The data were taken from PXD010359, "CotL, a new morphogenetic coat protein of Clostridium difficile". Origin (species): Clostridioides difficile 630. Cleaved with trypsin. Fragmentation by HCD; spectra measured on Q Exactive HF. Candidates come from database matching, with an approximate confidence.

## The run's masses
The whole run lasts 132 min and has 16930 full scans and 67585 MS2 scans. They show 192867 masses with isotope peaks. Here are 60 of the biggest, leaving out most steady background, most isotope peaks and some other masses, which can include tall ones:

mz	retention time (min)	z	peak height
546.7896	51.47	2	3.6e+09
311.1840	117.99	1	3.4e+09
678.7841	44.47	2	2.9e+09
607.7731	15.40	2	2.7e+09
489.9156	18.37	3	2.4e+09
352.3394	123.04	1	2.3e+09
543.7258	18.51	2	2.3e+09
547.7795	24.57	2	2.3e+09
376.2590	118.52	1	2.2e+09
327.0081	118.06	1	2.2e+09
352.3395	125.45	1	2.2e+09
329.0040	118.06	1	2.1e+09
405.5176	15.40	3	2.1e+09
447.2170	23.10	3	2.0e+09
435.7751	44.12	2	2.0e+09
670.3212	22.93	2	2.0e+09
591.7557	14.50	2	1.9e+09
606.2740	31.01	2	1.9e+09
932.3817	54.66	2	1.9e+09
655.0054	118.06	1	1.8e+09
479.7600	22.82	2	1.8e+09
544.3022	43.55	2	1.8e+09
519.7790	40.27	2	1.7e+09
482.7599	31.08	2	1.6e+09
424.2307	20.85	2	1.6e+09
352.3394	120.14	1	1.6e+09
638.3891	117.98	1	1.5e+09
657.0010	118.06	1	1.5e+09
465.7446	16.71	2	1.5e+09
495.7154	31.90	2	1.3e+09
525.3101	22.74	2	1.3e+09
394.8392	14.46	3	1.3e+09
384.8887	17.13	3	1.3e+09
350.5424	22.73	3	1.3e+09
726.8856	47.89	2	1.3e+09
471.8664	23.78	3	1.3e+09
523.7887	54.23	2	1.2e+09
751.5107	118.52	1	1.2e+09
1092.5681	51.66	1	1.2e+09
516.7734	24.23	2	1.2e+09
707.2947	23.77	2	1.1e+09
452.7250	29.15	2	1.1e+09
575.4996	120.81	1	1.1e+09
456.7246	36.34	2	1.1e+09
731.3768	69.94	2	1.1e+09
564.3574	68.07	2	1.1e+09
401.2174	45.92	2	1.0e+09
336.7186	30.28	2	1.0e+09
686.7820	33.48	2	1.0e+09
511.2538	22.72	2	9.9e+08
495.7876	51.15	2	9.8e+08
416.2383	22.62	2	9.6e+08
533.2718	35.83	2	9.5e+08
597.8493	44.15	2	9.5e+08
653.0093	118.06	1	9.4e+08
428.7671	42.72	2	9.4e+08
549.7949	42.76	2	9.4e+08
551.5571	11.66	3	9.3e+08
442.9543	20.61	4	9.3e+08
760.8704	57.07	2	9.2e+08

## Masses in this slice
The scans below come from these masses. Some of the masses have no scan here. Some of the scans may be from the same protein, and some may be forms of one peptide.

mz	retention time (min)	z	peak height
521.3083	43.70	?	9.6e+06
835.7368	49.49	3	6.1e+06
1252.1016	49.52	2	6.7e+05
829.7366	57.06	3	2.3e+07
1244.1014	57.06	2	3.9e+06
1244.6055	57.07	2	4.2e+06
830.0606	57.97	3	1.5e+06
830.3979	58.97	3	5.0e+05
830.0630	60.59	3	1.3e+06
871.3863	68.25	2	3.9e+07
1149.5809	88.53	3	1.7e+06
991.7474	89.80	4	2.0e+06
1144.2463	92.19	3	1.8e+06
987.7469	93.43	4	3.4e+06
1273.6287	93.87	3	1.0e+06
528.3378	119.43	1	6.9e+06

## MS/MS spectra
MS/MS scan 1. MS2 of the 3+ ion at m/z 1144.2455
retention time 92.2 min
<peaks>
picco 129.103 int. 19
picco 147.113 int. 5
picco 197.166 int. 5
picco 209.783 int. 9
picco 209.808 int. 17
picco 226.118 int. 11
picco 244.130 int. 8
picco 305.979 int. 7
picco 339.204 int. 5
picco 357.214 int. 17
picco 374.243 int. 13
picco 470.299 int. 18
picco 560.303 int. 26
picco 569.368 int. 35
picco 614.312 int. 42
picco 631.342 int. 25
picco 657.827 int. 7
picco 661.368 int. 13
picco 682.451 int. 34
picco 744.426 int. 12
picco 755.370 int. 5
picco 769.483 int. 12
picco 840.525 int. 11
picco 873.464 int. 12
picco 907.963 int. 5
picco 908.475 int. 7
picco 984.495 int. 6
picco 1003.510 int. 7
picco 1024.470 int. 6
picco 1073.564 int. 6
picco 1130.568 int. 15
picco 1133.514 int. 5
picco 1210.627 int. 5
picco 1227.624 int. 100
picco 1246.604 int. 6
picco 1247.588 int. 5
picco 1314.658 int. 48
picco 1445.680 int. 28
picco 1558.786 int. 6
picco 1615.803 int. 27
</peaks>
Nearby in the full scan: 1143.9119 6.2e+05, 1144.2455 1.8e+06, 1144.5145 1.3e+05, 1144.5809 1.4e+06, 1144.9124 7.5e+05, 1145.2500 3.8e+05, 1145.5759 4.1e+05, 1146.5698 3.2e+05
Candidate sequences:
- KDIIVLSAGC(cam)STGGLENVGLMSPGAEELAGENLK as its M+1 isotope [probable]
From: Carbon monoxide dehydrogenase (cooS, Q18CR1)
Fragment ions: 147.113: y(1); 374.243: y(3); 560.303: y(5); 631.342: y(6); 744.426: y(7); 873.464: y(8); 1130.568: y(11); 1227.624: y(12); 614.312: y(12)^2+; 1314.658: y(13); 657.827: y(13)^2+; 1445.680: y(14); 1558.786: y(15); 1615.803: y(16); 244.130: b(2); 357.214: b(3); 470.299: b(4); 569.368: b(5); 682.451: b(6); 769.483: b(7); 840.525: b(8); 907.963: b(18)^2+; 129.103: y(1)-H2O; 984.495: y(9)-H2O; 226.118: b(2)-H2O; 339.204: b(3)-H2O

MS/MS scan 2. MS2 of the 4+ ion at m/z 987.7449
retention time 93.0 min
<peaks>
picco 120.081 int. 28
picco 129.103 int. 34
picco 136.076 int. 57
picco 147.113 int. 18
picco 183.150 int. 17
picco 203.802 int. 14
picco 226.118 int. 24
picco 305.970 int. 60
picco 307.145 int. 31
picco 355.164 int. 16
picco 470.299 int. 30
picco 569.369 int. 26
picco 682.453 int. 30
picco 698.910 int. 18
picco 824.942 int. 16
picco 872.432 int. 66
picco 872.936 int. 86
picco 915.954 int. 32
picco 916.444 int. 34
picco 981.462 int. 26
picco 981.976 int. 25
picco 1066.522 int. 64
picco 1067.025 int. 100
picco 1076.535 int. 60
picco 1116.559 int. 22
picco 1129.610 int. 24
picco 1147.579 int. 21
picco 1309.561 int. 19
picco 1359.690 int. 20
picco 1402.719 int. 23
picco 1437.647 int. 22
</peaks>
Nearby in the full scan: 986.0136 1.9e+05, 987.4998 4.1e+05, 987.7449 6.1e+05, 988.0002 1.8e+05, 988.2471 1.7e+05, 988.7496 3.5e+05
Candidate sequences:
- KDIIVLSAGC(cam)STGGLENVGLMSPGAEELAGENLKEVC(cam)K as its M+2 isotope [favoured]
- KDIIVLSAGC(cam)STGGLEN(deam)VGLMSPGAEELAGENLKEVC(cam)K as its M+1 isotope [outside chance]
From: Carbon monoxide dehydrogenase (cooS, Q18CR1)
Fragment ions, taking the likeliest candidate: 147.113: y(1); 307.145: y(2); 1076.535: y(9); 1147.579: y(10); 872.432: y(16)^2+; 915.954: y(17)^2+; 981.462: y(18)^2+; 1066.522: y(20)^2+; 470.299: b(4); 569.369: b(5); 682.453: b(6); 1359.690: b(14); 129.103: y(1)-H2O; 226.118: b(2)-H2O; 355.164: internal PGAE; 872.936: y(16)^2+ isotope; 1067.025: y(20)^2+ isotope

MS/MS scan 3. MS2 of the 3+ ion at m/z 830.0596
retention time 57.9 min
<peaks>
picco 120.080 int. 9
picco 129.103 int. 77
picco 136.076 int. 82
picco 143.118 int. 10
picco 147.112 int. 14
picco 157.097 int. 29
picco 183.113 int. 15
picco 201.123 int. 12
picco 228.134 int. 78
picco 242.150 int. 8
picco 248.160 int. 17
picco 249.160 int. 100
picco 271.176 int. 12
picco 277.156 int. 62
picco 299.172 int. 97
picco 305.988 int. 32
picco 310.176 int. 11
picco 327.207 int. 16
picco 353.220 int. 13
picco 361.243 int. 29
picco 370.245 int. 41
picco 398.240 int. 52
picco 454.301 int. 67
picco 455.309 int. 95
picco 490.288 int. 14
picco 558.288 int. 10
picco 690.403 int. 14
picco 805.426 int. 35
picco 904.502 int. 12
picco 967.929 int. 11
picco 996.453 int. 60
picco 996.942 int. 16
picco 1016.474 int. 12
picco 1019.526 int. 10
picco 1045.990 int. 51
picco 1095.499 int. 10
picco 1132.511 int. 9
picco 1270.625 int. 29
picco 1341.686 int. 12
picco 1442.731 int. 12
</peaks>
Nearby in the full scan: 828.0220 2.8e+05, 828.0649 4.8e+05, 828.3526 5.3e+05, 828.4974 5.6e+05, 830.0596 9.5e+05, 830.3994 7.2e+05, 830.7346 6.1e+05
Candidate sequences:
- GVAAVVGC(cam)SNMTAGGHDVN(deam)TVELTK [probable]
From: Carbon monoxide dehydrogenase (cooS, Q18CR1)
Fragment ions: 147.112: y(1); 248.160: y(2); 361.243: y(3); 490.288: y(4); 690.403: y(6); 805.426: y(7); 904.502: y(8); 1019.526: y(9); 1270.625: y(12); 1341.686: y(13); 1442.731: y(14); 967.929: y(18)^2+; 996.453: y(19)^2+; 1045.990: y(20)^2+; 1095.499: y(21)^2+; 157.097: b(2); 228.134: b(3); 299.172: b(4); 398.240: b(5); 129.103: a(2); 271.176: a(4); 370.245: a(5); 183.113: internal TV-H2O; 201.123: internal TV; 242.150: internal VAA

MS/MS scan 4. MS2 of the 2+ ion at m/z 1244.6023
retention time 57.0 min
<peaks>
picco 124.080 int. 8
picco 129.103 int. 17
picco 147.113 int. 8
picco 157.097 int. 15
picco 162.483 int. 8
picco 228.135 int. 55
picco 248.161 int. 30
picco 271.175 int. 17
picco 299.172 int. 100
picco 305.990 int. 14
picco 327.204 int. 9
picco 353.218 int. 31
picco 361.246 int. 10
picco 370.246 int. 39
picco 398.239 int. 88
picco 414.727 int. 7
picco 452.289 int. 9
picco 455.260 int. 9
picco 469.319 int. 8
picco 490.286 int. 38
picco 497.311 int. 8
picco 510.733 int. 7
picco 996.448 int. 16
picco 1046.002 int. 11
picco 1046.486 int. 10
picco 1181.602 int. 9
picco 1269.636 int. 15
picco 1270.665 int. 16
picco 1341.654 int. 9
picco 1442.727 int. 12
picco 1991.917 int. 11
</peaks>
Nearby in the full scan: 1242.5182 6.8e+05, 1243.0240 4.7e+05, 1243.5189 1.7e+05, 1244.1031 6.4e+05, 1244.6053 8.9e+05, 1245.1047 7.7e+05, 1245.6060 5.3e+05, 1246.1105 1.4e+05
Candidate sequences:
- GVAAVVGC(cam)SNMTAGGHDVNTVELTK as its M+1 isotope [favoured]
- GVAAVVGC(cam)SNMTAGGHDVN(deam)TVELTK [outside chance]
- GVAAVVGC(cam)SN(deam)MTAGGHDVNTVELTK [outside chance]
From: Carbon monoxide dehydrogenase (cooS, Q18CR1)
Fragment ions, taking the likeliest candidate: 147.113: y(1); 248.161: y(2); 361.246: y(3); 490.286: y(4); 1269.636: y(12); 157.097: b(2); 228.135: b(3); 299.172: b(4); 398.239: b(5); 497.311: b(6); 1046.486: b(11); 129.103: a(2); 271.175: a(4); 370.246: a(5); 327.204: internal AVVG

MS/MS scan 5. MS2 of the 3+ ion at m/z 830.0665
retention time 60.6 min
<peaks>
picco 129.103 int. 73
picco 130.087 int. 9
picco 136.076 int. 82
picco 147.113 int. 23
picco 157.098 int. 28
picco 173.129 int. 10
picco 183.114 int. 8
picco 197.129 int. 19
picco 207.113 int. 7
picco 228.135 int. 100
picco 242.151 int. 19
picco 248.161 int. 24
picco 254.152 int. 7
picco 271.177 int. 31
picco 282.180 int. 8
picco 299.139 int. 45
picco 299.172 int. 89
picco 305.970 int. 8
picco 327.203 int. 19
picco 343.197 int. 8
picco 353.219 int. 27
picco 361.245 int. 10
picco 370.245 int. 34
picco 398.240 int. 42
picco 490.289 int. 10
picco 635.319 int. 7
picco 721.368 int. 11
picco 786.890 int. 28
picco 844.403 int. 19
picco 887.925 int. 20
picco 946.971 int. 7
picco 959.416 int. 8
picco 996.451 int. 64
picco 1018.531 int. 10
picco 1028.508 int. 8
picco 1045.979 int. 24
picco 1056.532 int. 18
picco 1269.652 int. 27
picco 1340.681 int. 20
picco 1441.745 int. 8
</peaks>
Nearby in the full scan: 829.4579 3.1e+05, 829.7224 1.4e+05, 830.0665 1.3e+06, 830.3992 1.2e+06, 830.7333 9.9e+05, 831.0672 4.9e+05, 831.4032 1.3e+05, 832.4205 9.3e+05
Same precursor as scan 3, but 3 min later. A modification may sit on another residue here, which would move the fragments between the two sites. Recurring here: scan 3's b(4), b(5), y(1), y(2), y(3), y(4), y(19)^2+ and y(20)^2+.
Candidate sequences:
- GVAAVVGC(cam)SN(deam)MTAGGHDVNTVELTK [secure]
From: Carbon monoxide dehydrogenase (cooS, Q18CR1)
Fragment ions: 147.113: y(1); 248.161: y(2); 361.245: y(3); 490.289: y(4); 1269.652: y(12); 1340.681: y(13); 1441.745: y(14); 721.368: y(14)^2+; 786.890: y(15)^2+; 844.403: y(16)^2+; 887.925: y(17)^2+; 996.451: y(19)^2+; 1045.979: y(20)^2+; 157.098: b(2); 228.135: b(3); 299.172: b(4); 398.240: b(5); 130.087: y(1)-NH3; 959.416: y(18)-NH3^2+; 129.103: a(2); 271.177: a(4); 370.245: a(5); 242.151: internal VAA; 327.203: internal AVVG

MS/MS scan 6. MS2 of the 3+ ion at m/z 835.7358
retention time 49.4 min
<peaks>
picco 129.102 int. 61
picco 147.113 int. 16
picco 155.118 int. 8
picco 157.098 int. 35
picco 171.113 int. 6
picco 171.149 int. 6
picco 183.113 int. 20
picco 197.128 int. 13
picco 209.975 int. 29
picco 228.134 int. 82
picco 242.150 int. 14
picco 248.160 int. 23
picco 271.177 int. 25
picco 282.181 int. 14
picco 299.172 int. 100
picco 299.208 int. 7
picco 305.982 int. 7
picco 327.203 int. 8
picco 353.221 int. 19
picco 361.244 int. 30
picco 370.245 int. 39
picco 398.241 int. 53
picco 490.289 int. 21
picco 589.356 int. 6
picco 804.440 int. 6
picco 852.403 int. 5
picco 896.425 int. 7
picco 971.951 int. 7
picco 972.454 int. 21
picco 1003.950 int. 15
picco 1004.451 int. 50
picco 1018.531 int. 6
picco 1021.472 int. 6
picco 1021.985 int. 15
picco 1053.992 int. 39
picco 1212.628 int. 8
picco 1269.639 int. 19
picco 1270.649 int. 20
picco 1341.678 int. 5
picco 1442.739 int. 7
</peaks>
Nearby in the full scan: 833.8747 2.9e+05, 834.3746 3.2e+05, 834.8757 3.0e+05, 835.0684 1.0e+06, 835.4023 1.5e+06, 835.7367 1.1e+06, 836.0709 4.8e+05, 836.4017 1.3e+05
Candidate sequences:
- GVAAVVGC(cam)SN(deam)M(ox)TAGGHDVNTVELTK as its M+1 isotope [uncertain]
- GVAAVVGC(cam)SNM(ox)TAGGHDVNTVELTK as its M+2 isotope [outside chance]
From: Carbon monoxide dehydrogenase (cooS, Q18CR1)
Fragment ions, taking the likeliest candidate: 147.113: y(1); 248.160: y(2); 361.244: y(3); 490.289: y(4); 589.356: y(5); 804.440: y(7); 1018.531: y(9); 1212.628: y(11); 1269.639: y(12); 852.403: y(16)^2+; 1004.451: y(19)^2+; 1053.992: y(20)^2+; 157.098: b(2); 228.134: b(3); 299.172: b(4); 398.241: b(5); 129.102: a(2); 271.177: a(4); 370.245: a(5); 171.113: internal VA; 242.150: internal VAA; 327.203: internal AVVG; 1270.649: y(12) isotope

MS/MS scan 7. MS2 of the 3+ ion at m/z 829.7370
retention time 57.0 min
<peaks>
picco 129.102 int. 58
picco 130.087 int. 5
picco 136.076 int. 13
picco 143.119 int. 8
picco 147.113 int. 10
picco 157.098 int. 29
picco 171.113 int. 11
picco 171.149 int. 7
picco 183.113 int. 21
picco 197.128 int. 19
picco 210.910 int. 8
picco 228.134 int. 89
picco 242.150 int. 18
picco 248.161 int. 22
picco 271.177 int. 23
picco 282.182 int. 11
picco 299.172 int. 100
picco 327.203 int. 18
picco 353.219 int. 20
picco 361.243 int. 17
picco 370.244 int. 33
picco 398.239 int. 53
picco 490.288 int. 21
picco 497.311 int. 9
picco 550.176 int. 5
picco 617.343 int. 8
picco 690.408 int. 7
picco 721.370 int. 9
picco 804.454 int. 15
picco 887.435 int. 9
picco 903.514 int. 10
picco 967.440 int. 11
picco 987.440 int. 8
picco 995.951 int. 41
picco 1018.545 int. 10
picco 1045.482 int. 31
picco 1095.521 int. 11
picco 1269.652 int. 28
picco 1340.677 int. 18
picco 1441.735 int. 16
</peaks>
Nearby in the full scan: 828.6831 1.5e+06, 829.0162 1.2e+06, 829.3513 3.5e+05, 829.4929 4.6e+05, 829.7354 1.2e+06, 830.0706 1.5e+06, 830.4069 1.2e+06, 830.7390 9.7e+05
Relative to scan 3, this peptide measures about 0.97 Da lighter. Recurring here: that scan's b(3), b(4), b(5), y(1), y(2), y(3), y(4) and y(6). Shifted by that mass: that scan's y(7) to 804.454, y(8) to 903.514, y(9) to 1018.545, y(12) to 1269.652, y(14) to 1441.735.
Candidate sequences:
- GVAAVVGC(cam)SNMTAGGHDVNTVELTK [secure]
From: Carbon monoxide dehydrogenase (cooS, Q18CR1)
Fragment ions: 147.113: y(1); 248.161: y(2); 361.243: y(3); 490.288: y(4); 690.408: y(6); 804.454: y(7); 903.514: y(8); 1018.545: y(9); 1269.652: y(12); 1340.677: y(13); 1441.735: y(14); 721.370: y(14)^2+; 887.435: y(17)^2+; 967.440: y(18)^2+; 995.951: y(19)^2+; 1045.482: y(20)^2+; 157.098: b(2); 228.134: b(3); 299.172: b(4); 398.239: b(5); 497.311: b(6); 130.087: y(1)-NH3; 987.440: y(19)-NH3^2+; 129.102: a(2); 271.177: a(4); 370.244: a(5); 143.119: internal VA-CO; 171.113: internal VA; 242.150: internal VAA; 327.203: internal AVVG

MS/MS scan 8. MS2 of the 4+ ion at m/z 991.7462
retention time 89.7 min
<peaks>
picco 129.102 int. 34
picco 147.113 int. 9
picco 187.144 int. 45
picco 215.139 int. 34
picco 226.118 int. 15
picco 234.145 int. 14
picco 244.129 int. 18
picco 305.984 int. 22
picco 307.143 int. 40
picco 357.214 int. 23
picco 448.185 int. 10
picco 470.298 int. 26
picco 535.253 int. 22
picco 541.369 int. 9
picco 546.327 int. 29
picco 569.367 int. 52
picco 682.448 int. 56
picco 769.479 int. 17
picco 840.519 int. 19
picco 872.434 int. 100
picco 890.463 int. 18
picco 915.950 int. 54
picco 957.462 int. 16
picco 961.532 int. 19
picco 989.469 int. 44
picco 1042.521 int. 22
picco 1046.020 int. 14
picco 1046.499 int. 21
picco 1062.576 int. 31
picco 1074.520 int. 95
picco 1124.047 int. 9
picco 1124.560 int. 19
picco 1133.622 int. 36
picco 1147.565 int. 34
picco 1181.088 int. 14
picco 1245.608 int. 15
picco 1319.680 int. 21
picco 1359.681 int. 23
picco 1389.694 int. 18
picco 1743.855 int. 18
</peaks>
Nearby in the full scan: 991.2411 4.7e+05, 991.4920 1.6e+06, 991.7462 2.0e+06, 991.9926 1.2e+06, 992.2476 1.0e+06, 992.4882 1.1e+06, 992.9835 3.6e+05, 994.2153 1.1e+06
Candidate sequences:
- KDIIVLSAGC(cam)STGGLENVGLM(ox)SPGAEELAGENLKEVC(cam)K as its M+2 isotope [secure]
From: Carbon monoxide dehydrogenase (cooS, Q18CR1)
Fragment ions: 147.113: y(1); 307.143: y(2); 535.253: y(4); 890.463: y(7); 1147.565: y(10); 1389.694: y(12); 1743.855: y(16); 872.434: y(16)^2+; 915.950: y(17)^2+; 989.469: y(18)^2+; 1046.020: y(19)^2+; 1074.520: y(20)^2+; 1124.047: y(21)^2+; 1181.088: y(22)^2+; 1245.608: y(23)^2+; 244.129: b(2); 357.214: b(3); 470.298: b(4); 569.367: b(5); 682.448: b(6); 769.479: b(7); 840.519: b(8); 1359.681: b(14); 129.102: y(1)-H2O; 957.462: y(18)-CH4SO^2+; 1042.521: y(20)-CH4SO^2+; 226.118: b(2)-H2O; 541.369: a(5)

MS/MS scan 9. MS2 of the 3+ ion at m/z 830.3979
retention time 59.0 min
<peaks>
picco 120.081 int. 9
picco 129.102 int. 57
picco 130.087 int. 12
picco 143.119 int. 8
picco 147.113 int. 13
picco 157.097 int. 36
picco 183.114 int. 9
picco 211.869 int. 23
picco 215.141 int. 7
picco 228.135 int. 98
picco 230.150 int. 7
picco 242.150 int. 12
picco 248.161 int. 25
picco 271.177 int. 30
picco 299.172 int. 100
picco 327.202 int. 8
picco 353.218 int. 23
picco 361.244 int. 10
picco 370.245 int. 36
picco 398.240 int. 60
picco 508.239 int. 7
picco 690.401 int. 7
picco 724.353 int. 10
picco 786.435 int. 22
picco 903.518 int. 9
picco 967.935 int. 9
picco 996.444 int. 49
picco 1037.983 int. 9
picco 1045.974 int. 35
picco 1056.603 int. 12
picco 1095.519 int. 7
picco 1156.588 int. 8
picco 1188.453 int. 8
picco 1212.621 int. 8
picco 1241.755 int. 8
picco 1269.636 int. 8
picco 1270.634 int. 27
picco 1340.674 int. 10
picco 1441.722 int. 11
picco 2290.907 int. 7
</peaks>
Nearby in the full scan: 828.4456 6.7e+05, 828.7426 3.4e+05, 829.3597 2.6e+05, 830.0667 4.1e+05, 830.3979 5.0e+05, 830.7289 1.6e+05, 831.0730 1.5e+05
Candidate sequences:
- GVAAVVGC(cam)SN(deam)MTAGGHDVNTVELTK as its M+1 isotope [probable]
From: Carbon monoxide dehydrogenase (cooS, Q18CR1)
Fragment ions: 147.113: y(1); 248.161: y(2); 361.244: y(3); 690.401: y(6); 903.518: y(8); 1212.621: y(11); 1269.636: y(12); 1340.674: y(13); 1441.722: y(14); 967.935: y(18)^2+; 996.444: y(19)^2+; 1045.974: y(20)^2+; 1095.519: y(21)^2+; 157.097: b(2); 228.135: b(3); 299.172: b(4); 398.240: b(5); 130.087: y(1)-NH3; 230.150: y(2)-H2O; 786.435: y(7)-H2O; 129.102: a(2); 271.177: a(4); 370.245: a(5); 215.141: internal LT; 242.150: internal VAA; 327.202: internal AVVG; 1270.634: y(12) isotope

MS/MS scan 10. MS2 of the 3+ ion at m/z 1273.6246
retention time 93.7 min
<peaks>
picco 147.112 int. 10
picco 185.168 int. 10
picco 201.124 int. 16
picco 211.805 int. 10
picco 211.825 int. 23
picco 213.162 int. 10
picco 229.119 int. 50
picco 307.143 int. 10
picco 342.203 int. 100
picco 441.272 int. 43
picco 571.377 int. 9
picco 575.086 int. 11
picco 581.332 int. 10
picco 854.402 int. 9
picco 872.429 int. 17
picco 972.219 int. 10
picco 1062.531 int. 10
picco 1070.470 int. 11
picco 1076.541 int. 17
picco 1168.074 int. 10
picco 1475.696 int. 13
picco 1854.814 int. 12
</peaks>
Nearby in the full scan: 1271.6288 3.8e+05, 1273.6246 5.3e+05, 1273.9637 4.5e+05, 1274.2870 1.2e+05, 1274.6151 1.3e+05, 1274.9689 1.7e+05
Candidate sequences:
- DIIVLSAGC(cam)STGGLENVGLMSPGAEELAGENLKEVC(cam)K as its M+1 isotope [uncertain]
- DIIVLSAGC(cam)STGGLEN(deam)VGLMSPGAEELAGENLKEVC(cam)K [outside chance]
From: Carbon monoxide dehydrogenase (cooS, Q18CR1), if the peptide is right
Fragment ions, taking the likeliest candidate: 147.112: y(1); 307.143: y(2); 1076.541: y(9); 872.429: y(16)^2+; 229.119: b(2); 342.203: b(3); 441.272: b(4); 201.124: a(2); 213.162: internal IV

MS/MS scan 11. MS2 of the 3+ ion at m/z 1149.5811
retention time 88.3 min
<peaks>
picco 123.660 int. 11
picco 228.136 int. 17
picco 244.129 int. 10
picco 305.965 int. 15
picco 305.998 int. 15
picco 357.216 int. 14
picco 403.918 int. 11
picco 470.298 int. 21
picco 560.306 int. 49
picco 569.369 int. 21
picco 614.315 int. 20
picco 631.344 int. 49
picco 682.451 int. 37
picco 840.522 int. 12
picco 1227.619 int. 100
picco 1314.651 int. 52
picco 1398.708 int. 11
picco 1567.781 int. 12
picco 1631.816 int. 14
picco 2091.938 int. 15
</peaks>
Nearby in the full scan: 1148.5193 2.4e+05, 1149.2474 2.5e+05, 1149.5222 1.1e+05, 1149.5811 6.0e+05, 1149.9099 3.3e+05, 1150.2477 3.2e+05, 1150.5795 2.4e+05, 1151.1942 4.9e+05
Candidate sequences:
- KDIIVLSAGC(cam)STGGLENVGLM(ox)SPGAEELAGENLK as its M+1 isotope [probable]
From: Carbon monoxide dehydrogenase (cooS, Q18CR1)
Fragment ions: 560.306: y(5); 631.344: y(6); 1227.619: y(12); 614.315: y(12)^2+; 1314.651: y(13); 1631.816: y(16); 244.129: b(2); 357.216: b(3); 470.298: b(4); 569.369: b(5); 682.451: b(6); 840.522: b(8); 228.136: internal NL

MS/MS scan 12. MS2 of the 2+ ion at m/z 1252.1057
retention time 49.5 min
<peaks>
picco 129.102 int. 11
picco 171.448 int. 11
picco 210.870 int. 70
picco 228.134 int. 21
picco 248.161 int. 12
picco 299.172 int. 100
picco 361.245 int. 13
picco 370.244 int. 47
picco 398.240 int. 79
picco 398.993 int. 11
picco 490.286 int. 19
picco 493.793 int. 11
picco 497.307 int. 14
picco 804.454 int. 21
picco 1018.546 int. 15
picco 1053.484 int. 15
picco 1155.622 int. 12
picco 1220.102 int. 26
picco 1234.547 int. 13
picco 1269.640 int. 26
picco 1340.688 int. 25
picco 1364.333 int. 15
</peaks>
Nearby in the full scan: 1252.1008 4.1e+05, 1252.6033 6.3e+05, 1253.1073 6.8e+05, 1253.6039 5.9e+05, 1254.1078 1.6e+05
Relative to scan 7, the neutral mass is about 16.01 Da heavier. Shared peaks include scan 7's b(6), y(2), y(3), y(4), y(7), y(9), y(12) and y(13). Moved by the same mass, divided by the ion's charge: scan 7's y(20)^2+ to 1053.484.
Candidate sequences:
- GVAAVVGC(cam)SNM(ox)TAGGHDVNTVELTK [probable]
From: Carbon monoxide dehydrogenase (cooS, Q18CR1)
Fragment ions: 248.161: y(2); 361.245: y(3); 490.286: y(4); 804.454: y(7); 1018.546: y(9); 1155.622: y(10); 1269.640: y(12); 1340.688: y(13); 1053.484: y(20)^2+; 228.134: b(3); 299.172: b(4); 398.240: b(5); 497.307: b(6); 1234.547: b(13); 129.102: a(2); 370.244: a(5); 1220.102: precursor-CH4SO^2+

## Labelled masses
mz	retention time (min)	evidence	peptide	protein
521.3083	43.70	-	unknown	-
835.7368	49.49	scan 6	GVAAVVGC(cam)SN(deam)M(ox)TAGGHDVNTVELTK as its M+1 isotope (uncertain)	cooS
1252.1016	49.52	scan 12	GVAAVVGC(cam)SNM(ox)TAGGHDVNTVELTK	cooS
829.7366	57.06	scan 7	GVAAVVGC(cam)SNMTAGGHDVNTVELTK	cooS
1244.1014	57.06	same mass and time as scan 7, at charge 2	GVAAVVGC(cam)SNMTAGGHDVNTVELTK	cooS
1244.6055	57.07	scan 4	GVAAVVGC(cam)SNMTAGGHDVNTVELTK as its M+1 isotope (uncertain)	cooS
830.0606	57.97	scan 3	GVAAVVGC(cam)SNMTAGGHDVN(deam)TVELTK	cooS
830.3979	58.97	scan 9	GVAAVVGC(cam)SN(deam)MTAGGHDVNTVELTK as its M+1 isotope	cooS
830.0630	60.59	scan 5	GVAAVVGC(cam)SN(deam)MTAGGHDVNTVELTK	cooS
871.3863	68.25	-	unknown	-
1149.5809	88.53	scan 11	KDIIVLSAGC(cam)STGGLENVGLM(ox)SPGAEELAGENLK as its M+1 isotope	cooS
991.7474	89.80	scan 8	KDIIVLSAGC(cam)STGGLENVGLM(ox)SPGAEELAGENLKEVC(cam)K as its M+2 isotope	cooS
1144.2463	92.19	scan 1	KDIIVLSAGC(cam)STGGLENVGLMSPGAEELAGENLK as its M+1 isotope	cooS
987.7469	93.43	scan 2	KDIIVLSAGC(cam)STGGLENVGLMSPGAEELAGENLKEVC(cam)K as its M+2 isotope (uncertain)	cooS
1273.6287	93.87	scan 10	DIIVLSAGC(cam)STGGLENVGLMSPGAEELAGENLKEVC(cam)K as its M+1 isotope (only a guess)	cooS, if the peptide is right
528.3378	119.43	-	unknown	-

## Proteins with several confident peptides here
- Scans 1, 2, 3, 4, 5, 6, 7, 8, 9, 11 and 12: 3 peptides of Carbon monoxide dehydrogenase (cooS, Q18CR1). These scans cover residues 439-463 and 468-505 of its 633 residues. Scan 10 may belong here too.